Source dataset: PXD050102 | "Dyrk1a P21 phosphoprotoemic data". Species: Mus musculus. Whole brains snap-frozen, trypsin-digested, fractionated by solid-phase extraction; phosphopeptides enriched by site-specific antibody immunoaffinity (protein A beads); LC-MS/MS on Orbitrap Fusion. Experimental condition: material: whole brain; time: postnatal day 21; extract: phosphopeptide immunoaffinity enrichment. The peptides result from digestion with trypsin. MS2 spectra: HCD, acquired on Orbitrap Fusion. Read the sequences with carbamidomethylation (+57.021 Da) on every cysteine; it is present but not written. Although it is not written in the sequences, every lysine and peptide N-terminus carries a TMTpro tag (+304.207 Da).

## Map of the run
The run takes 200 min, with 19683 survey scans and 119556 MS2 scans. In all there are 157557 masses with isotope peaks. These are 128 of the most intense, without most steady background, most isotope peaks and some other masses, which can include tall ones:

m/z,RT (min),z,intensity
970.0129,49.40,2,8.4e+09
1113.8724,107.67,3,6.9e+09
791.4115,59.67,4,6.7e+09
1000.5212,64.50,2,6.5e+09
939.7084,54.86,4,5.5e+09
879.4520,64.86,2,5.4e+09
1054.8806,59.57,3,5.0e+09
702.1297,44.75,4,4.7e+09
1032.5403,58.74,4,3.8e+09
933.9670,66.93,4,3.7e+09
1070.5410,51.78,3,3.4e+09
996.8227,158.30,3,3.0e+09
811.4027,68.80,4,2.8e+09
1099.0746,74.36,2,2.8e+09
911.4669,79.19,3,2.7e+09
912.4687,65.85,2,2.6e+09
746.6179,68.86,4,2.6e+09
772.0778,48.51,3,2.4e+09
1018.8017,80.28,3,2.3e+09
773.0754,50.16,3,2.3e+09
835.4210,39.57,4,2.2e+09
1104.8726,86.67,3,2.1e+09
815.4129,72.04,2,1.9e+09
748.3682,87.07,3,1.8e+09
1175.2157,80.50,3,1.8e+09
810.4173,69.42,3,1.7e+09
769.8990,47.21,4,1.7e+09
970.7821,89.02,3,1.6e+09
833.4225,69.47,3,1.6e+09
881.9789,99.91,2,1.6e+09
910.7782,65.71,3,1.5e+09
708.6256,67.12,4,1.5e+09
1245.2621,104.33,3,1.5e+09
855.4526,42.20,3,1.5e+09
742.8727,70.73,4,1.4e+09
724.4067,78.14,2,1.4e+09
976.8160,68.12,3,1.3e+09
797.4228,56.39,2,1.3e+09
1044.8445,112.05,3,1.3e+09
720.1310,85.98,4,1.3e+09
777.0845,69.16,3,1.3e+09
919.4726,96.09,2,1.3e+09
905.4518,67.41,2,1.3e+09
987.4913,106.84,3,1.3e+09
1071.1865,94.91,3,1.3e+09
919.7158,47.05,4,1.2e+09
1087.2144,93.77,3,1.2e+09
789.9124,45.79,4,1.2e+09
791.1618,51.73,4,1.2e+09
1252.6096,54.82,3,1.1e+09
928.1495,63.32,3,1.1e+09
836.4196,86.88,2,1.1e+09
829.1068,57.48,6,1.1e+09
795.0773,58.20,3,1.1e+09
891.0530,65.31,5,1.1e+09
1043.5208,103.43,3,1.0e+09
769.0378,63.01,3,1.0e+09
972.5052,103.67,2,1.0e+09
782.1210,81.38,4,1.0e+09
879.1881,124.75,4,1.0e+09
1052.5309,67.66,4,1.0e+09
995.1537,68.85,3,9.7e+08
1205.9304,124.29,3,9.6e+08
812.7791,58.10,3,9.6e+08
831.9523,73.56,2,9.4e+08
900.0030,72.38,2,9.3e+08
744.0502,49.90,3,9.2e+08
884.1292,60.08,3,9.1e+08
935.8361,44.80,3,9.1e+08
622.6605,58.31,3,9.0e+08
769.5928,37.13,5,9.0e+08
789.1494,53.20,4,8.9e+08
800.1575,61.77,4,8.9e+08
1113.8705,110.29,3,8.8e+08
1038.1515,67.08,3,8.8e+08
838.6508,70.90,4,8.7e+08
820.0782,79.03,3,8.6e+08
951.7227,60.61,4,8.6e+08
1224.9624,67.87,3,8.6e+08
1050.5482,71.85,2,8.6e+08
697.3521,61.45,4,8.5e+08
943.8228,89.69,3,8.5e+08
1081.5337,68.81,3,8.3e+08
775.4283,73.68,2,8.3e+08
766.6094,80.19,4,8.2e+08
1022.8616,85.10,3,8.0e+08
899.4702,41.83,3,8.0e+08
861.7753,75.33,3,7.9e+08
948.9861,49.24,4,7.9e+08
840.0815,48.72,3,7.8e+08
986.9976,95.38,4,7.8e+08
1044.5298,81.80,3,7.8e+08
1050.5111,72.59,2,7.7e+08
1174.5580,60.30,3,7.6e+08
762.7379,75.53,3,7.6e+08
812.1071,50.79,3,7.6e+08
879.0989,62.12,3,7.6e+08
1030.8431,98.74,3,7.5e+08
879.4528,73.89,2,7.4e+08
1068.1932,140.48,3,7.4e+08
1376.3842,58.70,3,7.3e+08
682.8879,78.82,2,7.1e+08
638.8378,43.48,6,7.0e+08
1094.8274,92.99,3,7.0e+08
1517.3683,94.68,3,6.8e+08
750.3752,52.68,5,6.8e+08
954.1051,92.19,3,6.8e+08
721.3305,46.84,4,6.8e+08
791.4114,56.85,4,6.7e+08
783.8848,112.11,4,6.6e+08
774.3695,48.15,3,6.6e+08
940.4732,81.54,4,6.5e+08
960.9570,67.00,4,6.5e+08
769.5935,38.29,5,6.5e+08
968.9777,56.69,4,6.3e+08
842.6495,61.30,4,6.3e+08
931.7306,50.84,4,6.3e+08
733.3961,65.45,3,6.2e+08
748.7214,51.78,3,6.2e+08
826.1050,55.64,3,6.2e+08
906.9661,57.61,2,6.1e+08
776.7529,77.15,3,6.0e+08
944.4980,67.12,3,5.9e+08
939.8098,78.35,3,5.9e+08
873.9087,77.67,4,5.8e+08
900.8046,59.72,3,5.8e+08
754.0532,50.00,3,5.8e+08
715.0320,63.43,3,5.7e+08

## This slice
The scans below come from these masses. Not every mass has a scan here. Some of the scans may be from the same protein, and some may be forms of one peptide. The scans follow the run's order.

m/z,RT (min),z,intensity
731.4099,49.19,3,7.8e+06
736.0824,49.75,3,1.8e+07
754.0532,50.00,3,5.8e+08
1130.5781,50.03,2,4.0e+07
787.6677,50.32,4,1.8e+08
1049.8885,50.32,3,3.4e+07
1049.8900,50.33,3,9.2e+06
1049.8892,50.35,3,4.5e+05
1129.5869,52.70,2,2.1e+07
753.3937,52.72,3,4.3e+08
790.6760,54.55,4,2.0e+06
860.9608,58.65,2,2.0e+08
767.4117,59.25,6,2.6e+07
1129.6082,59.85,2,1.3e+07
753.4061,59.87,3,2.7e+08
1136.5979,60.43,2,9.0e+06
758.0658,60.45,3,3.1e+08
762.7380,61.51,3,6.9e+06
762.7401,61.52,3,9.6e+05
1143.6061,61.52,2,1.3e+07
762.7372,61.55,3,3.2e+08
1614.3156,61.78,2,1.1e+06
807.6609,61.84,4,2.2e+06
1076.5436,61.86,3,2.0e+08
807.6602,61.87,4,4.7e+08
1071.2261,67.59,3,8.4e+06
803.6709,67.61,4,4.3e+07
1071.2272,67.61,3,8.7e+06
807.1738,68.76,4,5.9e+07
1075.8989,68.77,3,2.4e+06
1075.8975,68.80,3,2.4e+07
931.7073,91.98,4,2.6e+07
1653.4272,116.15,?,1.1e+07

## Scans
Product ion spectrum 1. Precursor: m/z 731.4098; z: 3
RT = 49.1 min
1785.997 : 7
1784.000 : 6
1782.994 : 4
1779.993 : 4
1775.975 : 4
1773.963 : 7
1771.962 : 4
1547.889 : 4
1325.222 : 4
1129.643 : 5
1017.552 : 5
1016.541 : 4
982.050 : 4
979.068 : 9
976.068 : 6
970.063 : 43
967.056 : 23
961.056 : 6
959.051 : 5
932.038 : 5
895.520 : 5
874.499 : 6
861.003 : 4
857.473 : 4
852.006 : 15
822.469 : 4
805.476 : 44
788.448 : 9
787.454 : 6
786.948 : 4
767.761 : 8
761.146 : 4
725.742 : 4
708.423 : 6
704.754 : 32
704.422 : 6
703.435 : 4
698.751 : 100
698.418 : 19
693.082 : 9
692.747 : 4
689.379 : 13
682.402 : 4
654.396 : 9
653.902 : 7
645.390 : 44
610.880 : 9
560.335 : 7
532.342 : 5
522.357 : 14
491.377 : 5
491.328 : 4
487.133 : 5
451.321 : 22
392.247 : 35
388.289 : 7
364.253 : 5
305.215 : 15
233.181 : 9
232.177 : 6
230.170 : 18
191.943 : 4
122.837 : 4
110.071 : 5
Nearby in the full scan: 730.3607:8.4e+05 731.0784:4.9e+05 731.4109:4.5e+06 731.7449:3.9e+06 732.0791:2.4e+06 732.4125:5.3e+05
Assigned peaks: {"tag ion": 305.215, "a1": 364.253, "b1": 392.247, "y1": 451.321, "y2": 522.357, "a3": 532.342, "b3": 560.335, "b6++": 610.880, "b7-H3PO4++": 645.390, "y7-H3PO4++": 653.902, "b4": 689.379, "p-H3PO4+++": 698.751, "y8-H3PO4++": 703.435, "y4": 708.423, "p-NH3+++": 725.742, "b10-H3PO4++": 786.948, "b10-H3PO4++ iso1": 787.454, "b5": 788.448, "y5": 805.476, "b11-H3PO4++": 822.469, "y11-H3PO4++": 852.006, "y6-H3PO4": 874.499}
First choice: SPAEVKS[Phospho]PGEAK
Probability: 99%
Protein: Neurofilament heavy polypeptide (Nefh, P19246)

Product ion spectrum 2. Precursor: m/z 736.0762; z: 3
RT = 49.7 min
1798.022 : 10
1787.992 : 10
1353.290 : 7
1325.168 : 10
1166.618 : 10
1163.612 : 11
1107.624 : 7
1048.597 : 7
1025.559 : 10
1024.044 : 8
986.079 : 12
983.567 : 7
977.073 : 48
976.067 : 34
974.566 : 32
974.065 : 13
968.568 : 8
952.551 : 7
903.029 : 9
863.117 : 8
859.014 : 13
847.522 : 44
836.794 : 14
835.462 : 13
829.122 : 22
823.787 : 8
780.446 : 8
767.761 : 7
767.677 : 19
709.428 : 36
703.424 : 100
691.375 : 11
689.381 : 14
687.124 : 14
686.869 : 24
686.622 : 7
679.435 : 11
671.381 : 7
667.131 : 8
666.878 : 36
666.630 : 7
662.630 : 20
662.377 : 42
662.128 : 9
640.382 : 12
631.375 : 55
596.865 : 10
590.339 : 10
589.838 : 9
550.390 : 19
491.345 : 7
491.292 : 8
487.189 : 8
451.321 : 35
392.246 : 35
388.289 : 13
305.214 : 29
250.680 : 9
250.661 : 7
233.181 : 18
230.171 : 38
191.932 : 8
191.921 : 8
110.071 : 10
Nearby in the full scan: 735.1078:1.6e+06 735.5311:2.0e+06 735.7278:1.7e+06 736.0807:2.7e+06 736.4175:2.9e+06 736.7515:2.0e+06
Assigned peaks: {"tag ion": 305.214, "b1": 392.246, "y1": 451.321, "y2": 550.390, "b6++": 596.865, "b7-H3PO4++": 631.375, "y3": 679.435, "b4": 689.381, "p-H3PO4+++": 703.424, "y5": 847.522, "y11-H3PO4++": 859.014}
First choice: SPAEAKS[Phospho]PAEVK
Probability: 90%
Protein: Neurofilament heavy polypeptide (Nefh, P19246)

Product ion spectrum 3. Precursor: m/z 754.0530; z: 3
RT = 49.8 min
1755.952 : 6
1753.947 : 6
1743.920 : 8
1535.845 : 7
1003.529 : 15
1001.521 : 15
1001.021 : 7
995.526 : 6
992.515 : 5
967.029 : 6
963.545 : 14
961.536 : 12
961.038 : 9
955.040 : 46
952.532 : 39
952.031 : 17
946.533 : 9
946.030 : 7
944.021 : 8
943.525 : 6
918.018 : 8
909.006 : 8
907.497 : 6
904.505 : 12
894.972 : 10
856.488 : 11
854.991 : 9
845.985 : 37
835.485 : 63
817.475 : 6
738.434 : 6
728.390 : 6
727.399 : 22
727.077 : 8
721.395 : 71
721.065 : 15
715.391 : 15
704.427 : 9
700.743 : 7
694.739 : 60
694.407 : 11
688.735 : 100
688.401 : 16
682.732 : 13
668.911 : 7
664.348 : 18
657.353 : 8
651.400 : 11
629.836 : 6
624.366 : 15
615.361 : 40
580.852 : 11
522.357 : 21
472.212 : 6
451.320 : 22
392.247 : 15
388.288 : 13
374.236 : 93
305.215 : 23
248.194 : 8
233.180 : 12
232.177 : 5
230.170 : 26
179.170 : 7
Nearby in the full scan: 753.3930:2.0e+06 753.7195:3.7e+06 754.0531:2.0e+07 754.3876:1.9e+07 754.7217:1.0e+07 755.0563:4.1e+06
Assigned peaks: {"tag ion": 305.215, "y1": 451.320, "b1": 472.212, "y2": 522.357, "b6-H3PO4++": 580.852, "b6++": 629.836, "y3": 651.400, "b4-H3PO4": 657.353, "b7-H3PO4++": 664.348, "y7-H3PO4++": 668.911, "y8-H3PO4++": 704.427, "p-H3PO4+++": 721.395, "b5-H3PO4": 728.390, "y4": 738.434, "y5-H2O": 817.475, "y5": 835.485, "y11-H3PO4++": 845.985, "y11++": 894.972, "y6-H3PO4": 904.505}
First choice: S[Phospho]PGEAKS[Phospho]PSEAK
Probability: 99%
Protein: Neurofilament heavy polypeptide (Nefh, P19246)

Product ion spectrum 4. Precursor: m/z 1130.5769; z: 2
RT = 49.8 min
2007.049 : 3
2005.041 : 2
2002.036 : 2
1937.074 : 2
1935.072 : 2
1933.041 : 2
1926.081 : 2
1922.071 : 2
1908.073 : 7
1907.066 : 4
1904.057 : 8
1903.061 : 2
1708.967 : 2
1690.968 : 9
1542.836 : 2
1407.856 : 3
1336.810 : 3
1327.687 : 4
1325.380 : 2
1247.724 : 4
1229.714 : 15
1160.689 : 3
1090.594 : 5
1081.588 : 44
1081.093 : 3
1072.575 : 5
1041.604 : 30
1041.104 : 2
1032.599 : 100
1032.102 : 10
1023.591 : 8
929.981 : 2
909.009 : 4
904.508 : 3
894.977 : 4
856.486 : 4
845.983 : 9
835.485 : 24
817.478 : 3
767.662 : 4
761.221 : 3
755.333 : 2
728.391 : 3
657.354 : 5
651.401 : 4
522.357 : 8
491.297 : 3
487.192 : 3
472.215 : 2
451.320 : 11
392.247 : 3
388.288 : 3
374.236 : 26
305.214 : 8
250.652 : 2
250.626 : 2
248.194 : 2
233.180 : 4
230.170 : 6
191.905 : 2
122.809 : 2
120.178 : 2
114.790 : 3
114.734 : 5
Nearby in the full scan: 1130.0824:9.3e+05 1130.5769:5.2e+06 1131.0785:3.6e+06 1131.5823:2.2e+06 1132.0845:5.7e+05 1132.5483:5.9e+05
Same neutral mass as scan 3, at another charge and at about the same time. Recurring here: scan 3's b1, y1, y2, y3, y5 and y11++.
Assigned peaks: {"tag ion": 305.214, "y1": 451.320, "b1": 472.215, "y2": 522.357, "y3": 651.401, "b4-H3PO4": 657.354, "b5-H3PO4": 728.391, "b4": 755.333, "y5-H2O": 817.478, "y5": 835.485, "y11-H3PO4++": 845.983, "y11++": 894.977, "y6-H3PO4": 904.508, "p-H3PO4++": 1081.588, "b6-H3PO4": 1160.689, "b7-H3PO4": 1327.687, "y7-H3PO4": 1336.810, "y8-H3PO4": 1407.856, "y11-H3PO4": 1690.968}
First choice: S[Phospho]PGEAKS[Phospho]PSEAK
Probability: 95%
Protein: Neurofilament heavy polypeptide (Nefh, P19246)

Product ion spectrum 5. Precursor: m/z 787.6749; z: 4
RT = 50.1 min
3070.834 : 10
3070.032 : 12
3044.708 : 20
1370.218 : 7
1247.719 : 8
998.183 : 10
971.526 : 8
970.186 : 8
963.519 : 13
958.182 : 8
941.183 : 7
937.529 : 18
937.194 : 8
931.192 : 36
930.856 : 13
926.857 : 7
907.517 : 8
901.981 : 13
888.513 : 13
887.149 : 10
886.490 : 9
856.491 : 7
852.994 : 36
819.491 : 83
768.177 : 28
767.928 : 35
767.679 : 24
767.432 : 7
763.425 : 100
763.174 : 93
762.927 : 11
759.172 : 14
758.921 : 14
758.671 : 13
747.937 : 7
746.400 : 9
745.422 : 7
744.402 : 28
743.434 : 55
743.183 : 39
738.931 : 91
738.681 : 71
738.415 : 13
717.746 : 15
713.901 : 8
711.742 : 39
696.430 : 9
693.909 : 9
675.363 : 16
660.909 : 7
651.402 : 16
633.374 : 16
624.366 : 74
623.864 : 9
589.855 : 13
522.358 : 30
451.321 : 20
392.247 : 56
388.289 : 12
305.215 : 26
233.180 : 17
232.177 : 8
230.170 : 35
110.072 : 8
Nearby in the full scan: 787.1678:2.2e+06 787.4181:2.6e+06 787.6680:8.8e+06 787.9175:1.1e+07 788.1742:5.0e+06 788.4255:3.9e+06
Compared with scan 4, this peptide measures about 887.53 Da heavier. Recurring here: that scan's y1, y2 and y3.
Assigned peaks: {"tag ion": 305.215, "b1": 392.247, "y1": 451.321, "y2": 522.358, "b6++": 589.855, "b7-H3PO4++": 624.366, "y3": 651.402, "y7-H3PO4++": 660.909, "b4": 675.363, "y8-H3PO4++": 696.430, "y8++": 745.422, "b5": 746.400, "p-H3PO4++++": 763.174, "p-H3PO4++++ iso1": 763.425, "y5": 819.491, "y11-H3PO4++": 852.994, "y6-H3PO4": 888.513, "y11++": 901.981, "b7-H3PO4": 1247.719}
First choice: SPGEAKS[Phospho]PSEAKS[Phospho]PAEAK
Probability: 99%
Protein: Neurofilament heavy polypeptide (Nefh, P19246)

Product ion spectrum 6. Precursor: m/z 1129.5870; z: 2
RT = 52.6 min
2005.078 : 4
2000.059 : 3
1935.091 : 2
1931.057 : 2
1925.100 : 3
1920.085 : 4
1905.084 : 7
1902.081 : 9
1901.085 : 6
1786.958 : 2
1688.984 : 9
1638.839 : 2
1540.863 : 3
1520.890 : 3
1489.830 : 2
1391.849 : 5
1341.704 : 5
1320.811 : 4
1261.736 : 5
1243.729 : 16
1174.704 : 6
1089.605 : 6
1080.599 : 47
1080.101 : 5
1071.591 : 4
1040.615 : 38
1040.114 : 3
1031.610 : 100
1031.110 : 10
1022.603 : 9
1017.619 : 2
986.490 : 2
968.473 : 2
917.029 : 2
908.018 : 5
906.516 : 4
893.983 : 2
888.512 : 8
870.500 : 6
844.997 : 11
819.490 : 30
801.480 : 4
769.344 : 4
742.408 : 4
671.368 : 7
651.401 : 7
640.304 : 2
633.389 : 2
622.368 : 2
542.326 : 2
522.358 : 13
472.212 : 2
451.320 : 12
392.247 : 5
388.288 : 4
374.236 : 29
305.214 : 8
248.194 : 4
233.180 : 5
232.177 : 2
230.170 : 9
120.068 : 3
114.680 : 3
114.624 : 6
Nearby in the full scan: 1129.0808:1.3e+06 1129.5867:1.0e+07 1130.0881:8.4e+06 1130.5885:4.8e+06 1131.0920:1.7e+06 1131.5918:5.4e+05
Assigned peaks: {"tag ion": 305.214, "y1": 451.320, "b1": 472.212, "y2": 522.358, "b3-H3PO4": 542.326, "y3-H2O": 633.389, "b3": 640.304, "y3": 651.401, "b4-H3PO4": 671.368, "b5-H3PO4": 742.408, "b4": 769.344, "y5-H2O": 801.480, "y5": 819.490, "y11-H3PO4++": 844.997, "y6-H3PO4": 888.512, "y11++": 893.983, "y6-H2O": 968.473, "y6": 986.490, "p-H3PO4++": 1080.599, "b6-H3PO4": 1174.704, "y7-H3PO4": 1320.811, "b7-H3PO4": 1341.704, "y8-H3PO4": 1391.849, "y8": 1489.830, "y9-H3PO4": 1520.890, "b10-H3PO4": 1638.839, "y11-H3PO4": 1688.984, "y11": 1786.958}
First choice: S[Phospho]PAEAKS[Phospho]PAEAK
Probability: 99%
Protein: Neurofilament heavy polypeptide (Nefh, P19246)

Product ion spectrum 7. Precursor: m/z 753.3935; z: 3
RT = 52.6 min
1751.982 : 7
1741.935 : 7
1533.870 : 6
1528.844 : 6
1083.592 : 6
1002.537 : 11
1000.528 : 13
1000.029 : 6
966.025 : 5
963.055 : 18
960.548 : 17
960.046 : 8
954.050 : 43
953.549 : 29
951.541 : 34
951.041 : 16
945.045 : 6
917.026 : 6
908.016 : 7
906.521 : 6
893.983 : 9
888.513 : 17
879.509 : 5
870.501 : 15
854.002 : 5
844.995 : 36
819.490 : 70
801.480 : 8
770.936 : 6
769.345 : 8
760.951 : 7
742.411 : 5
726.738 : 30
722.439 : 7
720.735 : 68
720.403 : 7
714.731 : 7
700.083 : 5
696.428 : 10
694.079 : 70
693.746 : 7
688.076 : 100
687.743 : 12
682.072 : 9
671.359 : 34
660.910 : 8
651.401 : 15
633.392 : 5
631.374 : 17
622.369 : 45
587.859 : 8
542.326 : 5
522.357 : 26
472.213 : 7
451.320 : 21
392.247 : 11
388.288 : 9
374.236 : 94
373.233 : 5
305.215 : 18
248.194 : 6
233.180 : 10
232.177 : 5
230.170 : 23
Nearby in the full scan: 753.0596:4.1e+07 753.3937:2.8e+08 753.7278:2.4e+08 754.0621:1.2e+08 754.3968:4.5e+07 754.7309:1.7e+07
Same neutral mass as scan 6, in a different charge state and at about the same time. Recurring here: that scan's b1, b4, y1, y2, y3, y5 and y11++.
Assigned peaks: {"tag ion": 305.215, "y1": 451.320, "b1": 472.213, "y2": 522.357, "b3-H3PO4": 542.326, "b6-H3PO4++": 587.859, "y3-H2O": 633.392, "y3": 651.401, "y7-H3PO4++": 660.910, "y8-H3PO4++": 696.428, "p-H3PO4+++": 720.735, "y4": 722.439, "b5-H3PO4": 742.411, "y9-H3PO4++": 760.951, "b4": 769.345, "y5-H2O": 801.480, "y5": 819.490, "y11-H3PO4++": 844.995, "y6-H3PO4": 888.513, "y11++": 893.983}
First choice: S[Phospho]PAEAKS[Phospho]PAEAK
Probability: 99%
Protein: Neurofilament heavy polypeptide (Nefh, P19246)

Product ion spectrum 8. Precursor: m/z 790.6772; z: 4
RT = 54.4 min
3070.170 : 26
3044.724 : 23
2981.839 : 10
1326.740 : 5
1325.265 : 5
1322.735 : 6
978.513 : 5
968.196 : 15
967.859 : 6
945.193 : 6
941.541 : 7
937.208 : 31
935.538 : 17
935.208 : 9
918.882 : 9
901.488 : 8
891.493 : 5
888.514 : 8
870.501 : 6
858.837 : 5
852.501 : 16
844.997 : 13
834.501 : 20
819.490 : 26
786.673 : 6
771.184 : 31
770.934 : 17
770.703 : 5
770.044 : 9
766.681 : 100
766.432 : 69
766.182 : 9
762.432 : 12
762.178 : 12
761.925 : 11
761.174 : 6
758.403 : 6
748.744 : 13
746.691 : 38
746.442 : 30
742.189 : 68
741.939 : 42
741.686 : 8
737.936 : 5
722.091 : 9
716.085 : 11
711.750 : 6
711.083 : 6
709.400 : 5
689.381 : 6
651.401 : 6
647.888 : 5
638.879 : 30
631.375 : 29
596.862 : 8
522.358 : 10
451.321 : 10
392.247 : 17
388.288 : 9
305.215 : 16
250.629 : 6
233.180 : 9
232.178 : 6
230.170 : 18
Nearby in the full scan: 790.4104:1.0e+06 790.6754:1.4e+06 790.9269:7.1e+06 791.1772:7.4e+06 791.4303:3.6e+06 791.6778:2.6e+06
Compared with scan 2, this peptide measures about 953.47 Da heavier. Recurring here: that scan's b1, b4, b6++ and y1.
Assigned peaks: {"tag ion": 305.215, "b1": 392.247, "y1": 451.321, "y2": 522.358, "b6++": 596.862, "b7-H3PO4++": 631.375, "y3": 651.401, "b4": 689.381, "p-H3PO4++++": 766.182}
First choice: SPAEAKS[Phospho]PAEVKS[Phospho]PGEAK
Probability: 85%
Protein: Neurofilament heavy polypeptide (Nefh, P19246)

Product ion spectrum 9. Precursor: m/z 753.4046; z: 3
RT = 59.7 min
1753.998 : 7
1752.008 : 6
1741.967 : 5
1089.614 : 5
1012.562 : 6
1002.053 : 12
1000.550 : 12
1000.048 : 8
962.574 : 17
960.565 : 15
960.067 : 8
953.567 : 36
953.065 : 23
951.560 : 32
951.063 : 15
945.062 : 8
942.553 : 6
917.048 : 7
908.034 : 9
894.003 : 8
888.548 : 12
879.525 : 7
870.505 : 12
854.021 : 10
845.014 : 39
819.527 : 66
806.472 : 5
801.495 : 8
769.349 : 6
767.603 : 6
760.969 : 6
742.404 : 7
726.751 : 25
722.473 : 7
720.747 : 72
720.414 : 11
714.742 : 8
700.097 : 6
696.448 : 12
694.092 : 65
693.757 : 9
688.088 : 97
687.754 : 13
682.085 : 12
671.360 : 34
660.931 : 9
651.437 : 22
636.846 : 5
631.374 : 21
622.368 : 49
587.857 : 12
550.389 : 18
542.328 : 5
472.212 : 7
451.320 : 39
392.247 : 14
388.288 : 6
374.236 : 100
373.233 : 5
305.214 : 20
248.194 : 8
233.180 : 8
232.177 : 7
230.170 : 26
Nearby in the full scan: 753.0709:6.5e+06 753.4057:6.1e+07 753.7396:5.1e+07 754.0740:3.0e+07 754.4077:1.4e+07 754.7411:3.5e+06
Assigned peaks: {"tag ion": 305.214, "y1": 451.320, "b1": 472.212, "b3-H3PO4": 542.328, "y2": 550.389, "b6-H3PO4++": 587.857, "b6++": 636.846, "y3": 651.437, "y7-H3PO4++": 660.931, "y8-H3PO4++": 696.448, "p-H3PO4+++": 720.747, "y4": 722.473, "b5-H3PO4": 742.404, "y9-H3PO4++": 760.969, "b4": 769.349, "y5": 819.527, "y11-H3PO4++": 845.014, "y6-H3PO4": 888.548, "y11++": 894.003}
First choice: S[Phospho]PAEAKS[Phospho]PATVK
Probability: 99%
Protein: Neurofilament heavy polypeptide (Nefh, P19246)

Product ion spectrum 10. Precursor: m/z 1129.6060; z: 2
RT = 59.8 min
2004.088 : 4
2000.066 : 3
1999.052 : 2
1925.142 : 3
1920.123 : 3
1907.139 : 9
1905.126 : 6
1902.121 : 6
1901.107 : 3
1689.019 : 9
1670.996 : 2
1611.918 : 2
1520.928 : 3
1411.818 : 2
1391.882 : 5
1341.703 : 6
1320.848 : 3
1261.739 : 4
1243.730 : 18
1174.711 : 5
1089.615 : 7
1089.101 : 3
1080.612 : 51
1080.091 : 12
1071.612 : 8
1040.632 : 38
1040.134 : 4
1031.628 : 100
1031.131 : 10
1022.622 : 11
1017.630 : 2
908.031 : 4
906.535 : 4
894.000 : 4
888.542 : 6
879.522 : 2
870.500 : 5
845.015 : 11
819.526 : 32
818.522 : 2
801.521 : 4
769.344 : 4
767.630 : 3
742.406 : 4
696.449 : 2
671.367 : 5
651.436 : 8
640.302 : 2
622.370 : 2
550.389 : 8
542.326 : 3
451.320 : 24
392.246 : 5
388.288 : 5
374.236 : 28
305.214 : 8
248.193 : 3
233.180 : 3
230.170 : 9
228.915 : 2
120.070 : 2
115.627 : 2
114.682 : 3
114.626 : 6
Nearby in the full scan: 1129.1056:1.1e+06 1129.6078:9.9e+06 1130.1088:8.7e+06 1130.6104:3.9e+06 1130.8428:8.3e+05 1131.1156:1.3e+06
The same neutral mass as scan 9, at another charge and at about the same time. The peaks in common include scan 9's b4, y1, y2, y3, y5 and y11++.
Assigned peaks: {"tag ion": 305.214, "y1": 451.320, "b3-H3PO4": 542.326, "y2": 550.389, "b3": 640.302, "y3": 651.436, "b4-H3PO4": 671.367, "y8-H3PO4++": 696.449, "b5-H3PO4": 742.406, "b4": 769.344, "y5-H2O": 801.521, "y5": 819.526, "y11-H3PO4++": 845.015, "y6-H3PO4": 888.542, "y11++": 894.000, "p-H3PO4++": 1080.612, "b6-H3PO4": 1174.711, "y7-H3PO4": 1320.848, "b7-H3PO4": 1341.703, "y8-H3PO4": 1391.882, "y9-H3PO4": 1520.928, "y11-H3PO4": 1689.019}
First choice: S[Phospho]PAEAKS[Phospho]PATVK
Probability: 99%
Protein: Neurofilament heavy polypeptide (Nefh, P19246)

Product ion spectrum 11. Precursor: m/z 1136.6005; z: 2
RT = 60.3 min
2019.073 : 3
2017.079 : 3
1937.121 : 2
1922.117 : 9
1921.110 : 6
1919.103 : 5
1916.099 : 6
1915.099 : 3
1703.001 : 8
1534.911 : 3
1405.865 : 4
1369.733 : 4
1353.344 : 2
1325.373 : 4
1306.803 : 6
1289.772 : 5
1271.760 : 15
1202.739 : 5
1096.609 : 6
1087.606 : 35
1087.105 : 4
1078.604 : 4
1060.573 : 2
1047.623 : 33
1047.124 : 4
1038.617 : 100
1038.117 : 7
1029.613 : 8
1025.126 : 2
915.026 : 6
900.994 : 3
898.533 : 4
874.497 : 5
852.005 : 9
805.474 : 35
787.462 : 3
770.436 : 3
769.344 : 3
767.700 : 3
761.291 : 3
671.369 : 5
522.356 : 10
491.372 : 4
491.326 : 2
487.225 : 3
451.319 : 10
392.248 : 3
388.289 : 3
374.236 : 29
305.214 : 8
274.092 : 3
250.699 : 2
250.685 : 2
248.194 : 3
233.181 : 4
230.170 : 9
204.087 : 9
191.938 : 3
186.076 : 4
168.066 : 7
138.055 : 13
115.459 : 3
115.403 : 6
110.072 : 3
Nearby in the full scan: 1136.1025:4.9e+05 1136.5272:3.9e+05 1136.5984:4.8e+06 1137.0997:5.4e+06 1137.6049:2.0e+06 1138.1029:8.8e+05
Compared with scan 1, the neutral mass is about 79.98 Da heavier. The peaks in common include that scan's y1, y2 and y5. Shifted by that mass: scan 1's b4 to 769.344.
Assigned peaks: {"tag ion": 305.214, "y1": 451.319, "y2": 522.356, "b4-H3PO4": 671.369, "b4": 769.344, "b5-H3PO4": 770.436, "y5-H2O": 787.462, "y5": 805.474, "y11-H3PO4++": 852.005, "y6-H3PO4": 874.497, "y11++": 900.994, "p-H3PO4++": 1087.606, "b6-H3PO4": 1202.739, "y7-H3PO4": 1306.803, "b7-H3PO4": 1369.733, "y8-H3PO4": 1405.865, "y9-H3PO4": 1534.911, "y11-H3PO4": 1703.001}
First choice: S[Phospho]PAEVKS[Phospho]PGEAK
Probability: 99%
Protein: Neurofilament heavy polypeptide (Nefh, P19246)

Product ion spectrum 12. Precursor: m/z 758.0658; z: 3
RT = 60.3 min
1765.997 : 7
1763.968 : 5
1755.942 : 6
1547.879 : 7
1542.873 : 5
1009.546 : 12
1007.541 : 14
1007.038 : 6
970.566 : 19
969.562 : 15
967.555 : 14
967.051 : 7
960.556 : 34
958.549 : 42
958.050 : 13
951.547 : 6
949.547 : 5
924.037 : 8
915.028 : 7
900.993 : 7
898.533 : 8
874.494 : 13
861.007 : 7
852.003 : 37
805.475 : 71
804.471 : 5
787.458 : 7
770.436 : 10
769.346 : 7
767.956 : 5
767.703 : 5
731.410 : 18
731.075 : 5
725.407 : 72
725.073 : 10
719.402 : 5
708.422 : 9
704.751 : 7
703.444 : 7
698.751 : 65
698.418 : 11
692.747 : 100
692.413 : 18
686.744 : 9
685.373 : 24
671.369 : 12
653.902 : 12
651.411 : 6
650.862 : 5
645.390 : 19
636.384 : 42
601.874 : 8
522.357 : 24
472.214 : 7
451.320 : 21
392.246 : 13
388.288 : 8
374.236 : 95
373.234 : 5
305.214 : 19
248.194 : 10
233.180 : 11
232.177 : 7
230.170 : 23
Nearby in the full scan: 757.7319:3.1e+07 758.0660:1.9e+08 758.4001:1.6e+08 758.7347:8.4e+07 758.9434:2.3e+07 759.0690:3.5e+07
Same neutral mass as scan 11, in a different charge state and at about the same time. Recurring here: that scan's b4, y1, y2, y5 and y11++.
Assigned peaks: {"tag ion": 305.214, "y1": 451.320, "b1": 472.214, "y2": 522.357, "b6-H3PO4++": 601.874, "b6++": 650.862, "y7-H3PO4++": 653.902, "b4-H3PO4": 671.369, "b7-H3PO4++": 685.373, "y8-H3PO4++": 703.444, "y4": 708.422, "p-H3PO4+++": 725.407, "y9-H3PO4++": 767.956, "b4": 769.346, "b5-H3PO4": 770.436, "y5-H2O": 787.458, "y5": 805.475, "y11-H3PO4++": 852.003, "y6-H3PO4": 874.494, "y11++": 900.993}
First choice: S[Phospho]PAEVKS[Phospho]PGEAK
Probability: 99%
Protein: Neurofilament heavy polypeptide (Nefh, P19246)

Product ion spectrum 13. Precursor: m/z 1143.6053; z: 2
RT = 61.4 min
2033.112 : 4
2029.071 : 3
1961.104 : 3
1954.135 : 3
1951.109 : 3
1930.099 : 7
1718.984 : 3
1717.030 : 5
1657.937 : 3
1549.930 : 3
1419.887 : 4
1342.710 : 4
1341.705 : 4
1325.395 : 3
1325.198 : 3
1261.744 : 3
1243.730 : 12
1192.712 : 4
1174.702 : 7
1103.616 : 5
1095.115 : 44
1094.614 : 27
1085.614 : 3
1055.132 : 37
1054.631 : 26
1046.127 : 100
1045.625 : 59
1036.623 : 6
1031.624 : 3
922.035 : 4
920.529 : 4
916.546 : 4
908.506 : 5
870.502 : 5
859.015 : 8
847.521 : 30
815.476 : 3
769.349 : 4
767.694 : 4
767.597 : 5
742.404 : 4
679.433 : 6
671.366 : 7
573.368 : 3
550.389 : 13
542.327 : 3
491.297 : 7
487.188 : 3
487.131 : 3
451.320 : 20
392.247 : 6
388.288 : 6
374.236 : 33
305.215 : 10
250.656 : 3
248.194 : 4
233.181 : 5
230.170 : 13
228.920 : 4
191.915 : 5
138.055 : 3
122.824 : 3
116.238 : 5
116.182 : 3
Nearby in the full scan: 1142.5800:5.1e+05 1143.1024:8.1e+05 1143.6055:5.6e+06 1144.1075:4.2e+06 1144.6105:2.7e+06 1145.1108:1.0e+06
Against scan 2, this peptide measures about 79.99 Da heavier. Shared peaks include scan 2's y1, y2, y3 and y5.
Assigned peaks: {"tag ion": 305.215, "y1": 451.320, "b3-H3PO4": 542.327, "y2": 550.389, "b4-H3PO4": 671.366, "y3": 679.433, "b5-H3PO4": 742.404, "b4": 769.349, "y5": 847.521, "y11-H3PO4++": 859.015, "y6-H3PO4": 916.546, "p-H3PO4++": 1094.614, "p-H3PO4++ iso1": 1095.115, "b6-H3PO4": 1174.702, "b7-H3PO4": 1341.705, "b7-H3PO4 iso1": 1342.710, "y8-H3PO4": 1419.887, "y11-H3PO4": 1717.030}
First choice: S[Phospho]PAEAKS[Phospho]PAEVK
Probability: 99%
Protein: Neurofilament heavy polypeptide (Nefh, P19246)

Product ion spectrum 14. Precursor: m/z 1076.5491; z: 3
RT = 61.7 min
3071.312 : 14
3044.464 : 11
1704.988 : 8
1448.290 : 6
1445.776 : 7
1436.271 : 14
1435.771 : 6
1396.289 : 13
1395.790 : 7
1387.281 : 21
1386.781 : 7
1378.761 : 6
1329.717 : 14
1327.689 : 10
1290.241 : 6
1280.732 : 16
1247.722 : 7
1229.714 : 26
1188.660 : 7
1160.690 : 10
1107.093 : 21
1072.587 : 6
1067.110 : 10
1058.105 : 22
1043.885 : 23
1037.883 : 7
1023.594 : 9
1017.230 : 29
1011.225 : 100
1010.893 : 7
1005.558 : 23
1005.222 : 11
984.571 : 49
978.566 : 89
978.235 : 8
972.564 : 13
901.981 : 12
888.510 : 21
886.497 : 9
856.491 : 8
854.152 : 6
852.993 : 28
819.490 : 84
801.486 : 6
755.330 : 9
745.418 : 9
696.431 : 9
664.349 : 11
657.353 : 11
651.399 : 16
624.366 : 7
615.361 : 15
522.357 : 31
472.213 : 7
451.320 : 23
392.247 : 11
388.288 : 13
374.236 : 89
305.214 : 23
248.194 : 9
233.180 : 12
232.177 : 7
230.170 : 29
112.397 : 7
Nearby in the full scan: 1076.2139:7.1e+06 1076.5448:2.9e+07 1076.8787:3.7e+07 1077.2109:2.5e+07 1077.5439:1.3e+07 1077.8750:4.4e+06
Compared with scan 5, this peptide measures about 79.95 Da heavier. The peaks in common include that scan's y1, y2, y3, y5, y8++ and y11++. Moved by the same mass: that scan's b1 to 472.213, b4 to 755.330.
Assigned peaks: {"tag ion": 305.214, "y1": 451.320, "b1": 472.213, "y2": 522.357, "y3": 651.399, "b4-H3PO4": 657.353, "b7-H3PO4++": 664.349, "y8-H3PO4++": 696.431, "y8++": 745.418, "b4": 755.330, "y5-H2O": 801.486, "y5": 819.490, "y11-H3PO4++": 852.993, "y6-H3PO4": 888.510, "y11++": 901.981, "p-H3PO4+++": 1043.885, "b12-H3PO4++": 1072.587, "b6-H3PO4": 1160.690, "b7-H3PO4": 1327.689, "y17-H3PO4++": 1329.717, "y11-H3PO4": 1704.988}
First choice: S[Phospho]PGEAKS[Phospho]PSEAKS[Phospho]PAEAK
Probability: 99%
Protein: Neurofilament heavy polypeptide (Nefh, P19246)

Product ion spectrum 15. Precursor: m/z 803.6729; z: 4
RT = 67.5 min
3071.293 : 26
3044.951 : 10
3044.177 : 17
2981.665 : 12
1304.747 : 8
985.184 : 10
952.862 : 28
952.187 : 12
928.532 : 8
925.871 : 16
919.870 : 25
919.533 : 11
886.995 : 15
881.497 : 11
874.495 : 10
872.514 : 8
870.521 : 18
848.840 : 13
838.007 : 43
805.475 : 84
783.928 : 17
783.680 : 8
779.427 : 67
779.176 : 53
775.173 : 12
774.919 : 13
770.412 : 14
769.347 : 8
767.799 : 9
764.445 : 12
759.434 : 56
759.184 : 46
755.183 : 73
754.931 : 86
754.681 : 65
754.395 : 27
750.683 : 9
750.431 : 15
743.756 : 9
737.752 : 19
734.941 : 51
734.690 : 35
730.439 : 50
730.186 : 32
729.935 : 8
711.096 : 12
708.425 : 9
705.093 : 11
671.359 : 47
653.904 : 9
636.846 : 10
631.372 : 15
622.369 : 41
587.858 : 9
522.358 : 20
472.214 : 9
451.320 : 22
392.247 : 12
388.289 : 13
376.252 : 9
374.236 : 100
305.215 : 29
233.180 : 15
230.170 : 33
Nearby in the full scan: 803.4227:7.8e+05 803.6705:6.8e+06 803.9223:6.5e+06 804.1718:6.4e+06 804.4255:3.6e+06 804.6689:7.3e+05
Compared with scan 9, the neutral mass is about 953.47 Da heavier. The peaks in common include that scan's b1, b4, b6++ and y1.
Assigned peaks: {"tag ion": 305.215, "y1": 451.320, "b1": 472.214, "y2": 522.358, "b6-H3PO4++": 587.858, "b6++": 636.846, "y7-H3PO4++": 653.904, "y4": 708.425, "b4": 769.347, "p-H3PO4++++": 779.176, "p-H3PO4++++ iso1": 779.427, "y5": 805.475, "y11-H3PO4++": 838.007, "y6-H3PO4": 874.495, "y11++": 886.995}
First choice: S[Phospho]PAEAKS[Phospho]PATVKS[Phospho]PGEAK
Probability: 90%
Protein: Neurofilament heavy polypeptide (Nefh, P19246)

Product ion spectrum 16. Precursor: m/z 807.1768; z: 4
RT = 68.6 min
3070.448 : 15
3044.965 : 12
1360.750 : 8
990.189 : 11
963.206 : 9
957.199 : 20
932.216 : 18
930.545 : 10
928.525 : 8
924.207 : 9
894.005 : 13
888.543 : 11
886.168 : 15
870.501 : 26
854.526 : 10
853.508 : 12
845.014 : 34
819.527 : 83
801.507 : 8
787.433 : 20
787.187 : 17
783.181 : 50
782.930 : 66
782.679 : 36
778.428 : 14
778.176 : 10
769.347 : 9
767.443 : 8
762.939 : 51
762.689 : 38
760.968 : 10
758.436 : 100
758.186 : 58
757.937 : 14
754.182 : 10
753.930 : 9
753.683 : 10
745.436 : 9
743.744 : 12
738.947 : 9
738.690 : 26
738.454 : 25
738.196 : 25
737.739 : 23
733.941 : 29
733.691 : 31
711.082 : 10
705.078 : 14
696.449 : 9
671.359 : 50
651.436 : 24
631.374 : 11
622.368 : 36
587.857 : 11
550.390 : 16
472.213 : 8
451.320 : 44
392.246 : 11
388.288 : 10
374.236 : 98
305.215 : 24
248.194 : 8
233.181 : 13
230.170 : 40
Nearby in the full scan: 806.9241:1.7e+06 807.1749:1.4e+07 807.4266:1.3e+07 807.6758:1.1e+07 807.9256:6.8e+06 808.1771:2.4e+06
Compared with scan 10, the neutral mass is about 967.48 Da heavier. The peaks in common include that scan's b4, y1, y2, y3, y5 and y11++.
Assigned peaks: {"tag ion": 305.215, "y1": 451.320, "b1": 472.213, "y2": 550.390, "b6-H3PO4++": 587.857, "y3": 651.436, "y8-H3PO4++": 696.449, "y8++": 745.436, "y9-H3PO4++": 760.968, "b4": 769.347, "p-H3PO4++++": 782.679, "p-H3PO4++++ iso1": 782.930, "p-H3PO4++++ iso2": 783.181, "y5": 819.527, "y11-H3PO4++": 845.014, "y6-H3PO4": 888.543, "y11++": 894.005}
First choice: S[Phospho]PAEAKS[Phospho]PAEAKS[Phospho]PATVK
Probability: 98%
Protein: Neurofilament heavy polypeptide (Nefh, P19246)

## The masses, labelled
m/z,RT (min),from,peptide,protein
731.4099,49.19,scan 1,SPAEVKS[Phospho]PGEAK,Nefh
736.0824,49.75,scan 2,SPAEAKS[Phospho]PAEVK,Nefh
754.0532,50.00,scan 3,S[Phospho]PGEAKS[Phospho]PSEAK,Nefh
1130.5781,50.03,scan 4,S[Phospho]PGEAKS[Phospho]PSEAK,Nefh
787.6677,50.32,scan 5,SPGEAKS[Phospho]PSEAKS[Phospho]PAEAK,Nefh
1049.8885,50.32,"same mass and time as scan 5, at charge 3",SPGEAKS[Phospho]PSEAKS[Phospho]PAEAK,Nefh
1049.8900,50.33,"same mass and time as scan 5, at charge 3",SPGEAKS[Phospho]PSEAKS[Phospho]PAEAK,Nefh
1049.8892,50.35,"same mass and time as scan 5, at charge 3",SPGEAKS[Phospho]PSEAKS[Phospho]PAEAK,Nefh
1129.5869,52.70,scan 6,S[Phospho]PAEAKS[Phospho]PAEAK,Nefh
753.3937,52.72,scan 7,S[Phospho]PAEAKS[Phospho]PAEAK,Nefh
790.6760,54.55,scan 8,SPAEAKS[Phospho]PAEVKS[Phospho]PGEAK,Nefh
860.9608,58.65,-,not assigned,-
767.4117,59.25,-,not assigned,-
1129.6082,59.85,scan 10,S[Phospho]PAEAKS[Phospho]PATVK,Nefh
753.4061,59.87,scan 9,S[Phospho]PAEAKS[Phospho]PATVK,Nefh
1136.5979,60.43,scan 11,S[Phospho]PAEVKS[Phospho]PGEAK,Nefh
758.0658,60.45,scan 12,S[Phospho]PAEVKS[Phospho]PGEAK,Nefh
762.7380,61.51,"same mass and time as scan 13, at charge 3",S[Phospho]PAEAKS[Phospho]PAEVK,Nefh
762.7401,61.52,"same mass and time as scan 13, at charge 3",S[Phospho]PAEAKS[Phospho]PAEVK,Nefh
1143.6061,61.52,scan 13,S[Phospho]PAEAKS[Phospho]PAEVK,Nefh
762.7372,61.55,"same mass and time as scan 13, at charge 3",S[Phospho]PAEAKS[Phospho]PAEVK,Nefh
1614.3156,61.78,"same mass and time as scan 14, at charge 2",S[Phospho]PGEAKS[Phospho]PSEAKS[Phospho]PAEAK,Nefh
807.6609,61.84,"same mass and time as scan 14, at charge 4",S[Phospho]PGEAKS[Phospho]PSEAKS[Phospho]PAEAK,Nefh
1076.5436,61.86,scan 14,S[Phospho]PGEAKS[Phospho]PSEAKS[Phospho]PAEAK,Nefh
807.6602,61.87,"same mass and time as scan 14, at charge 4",S[Phospho]PGEAKS[Phospho]PSEAKS[Phospho]PAEAK,Nefh
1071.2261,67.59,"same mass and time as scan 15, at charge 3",S[Phospho]PAEAKS[Phospho]PATVKS[Phospho]PGEAK,Nefh
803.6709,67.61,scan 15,S[Phospho]PAEAKS[Phospho]PATVKS[Phospho]PGEAK,Nefh
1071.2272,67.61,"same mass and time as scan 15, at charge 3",S[Phospho]PAEAKS[Phospho]PATVKS[Phospho]PGEAK,Nefh
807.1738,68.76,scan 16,S[Phospho]PAEAKS[Phospho]PAEAKS[Phospho]PATVK,Nefh
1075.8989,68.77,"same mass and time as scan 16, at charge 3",S[Phospho]PAEAKS[Phospho]PAEAKS[Phospho]PATVK,Nefh
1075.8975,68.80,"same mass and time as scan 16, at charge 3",S[Phospho]PAEAKS[Phospho]PAEAKS[Phospho]PATVK,Nefh
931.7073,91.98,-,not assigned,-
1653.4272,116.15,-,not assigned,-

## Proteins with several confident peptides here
- Scans 1, 2, 3, 4, 5, 6, 7, 8, 9, 10, 11, 12, 13, 14, 15 and 16: 9 peptides of Neurofilament heavy polypeptide (Nefh, P19246). These scans cover residues 589-612, 625-648 and 667-684 of its 1090 residues.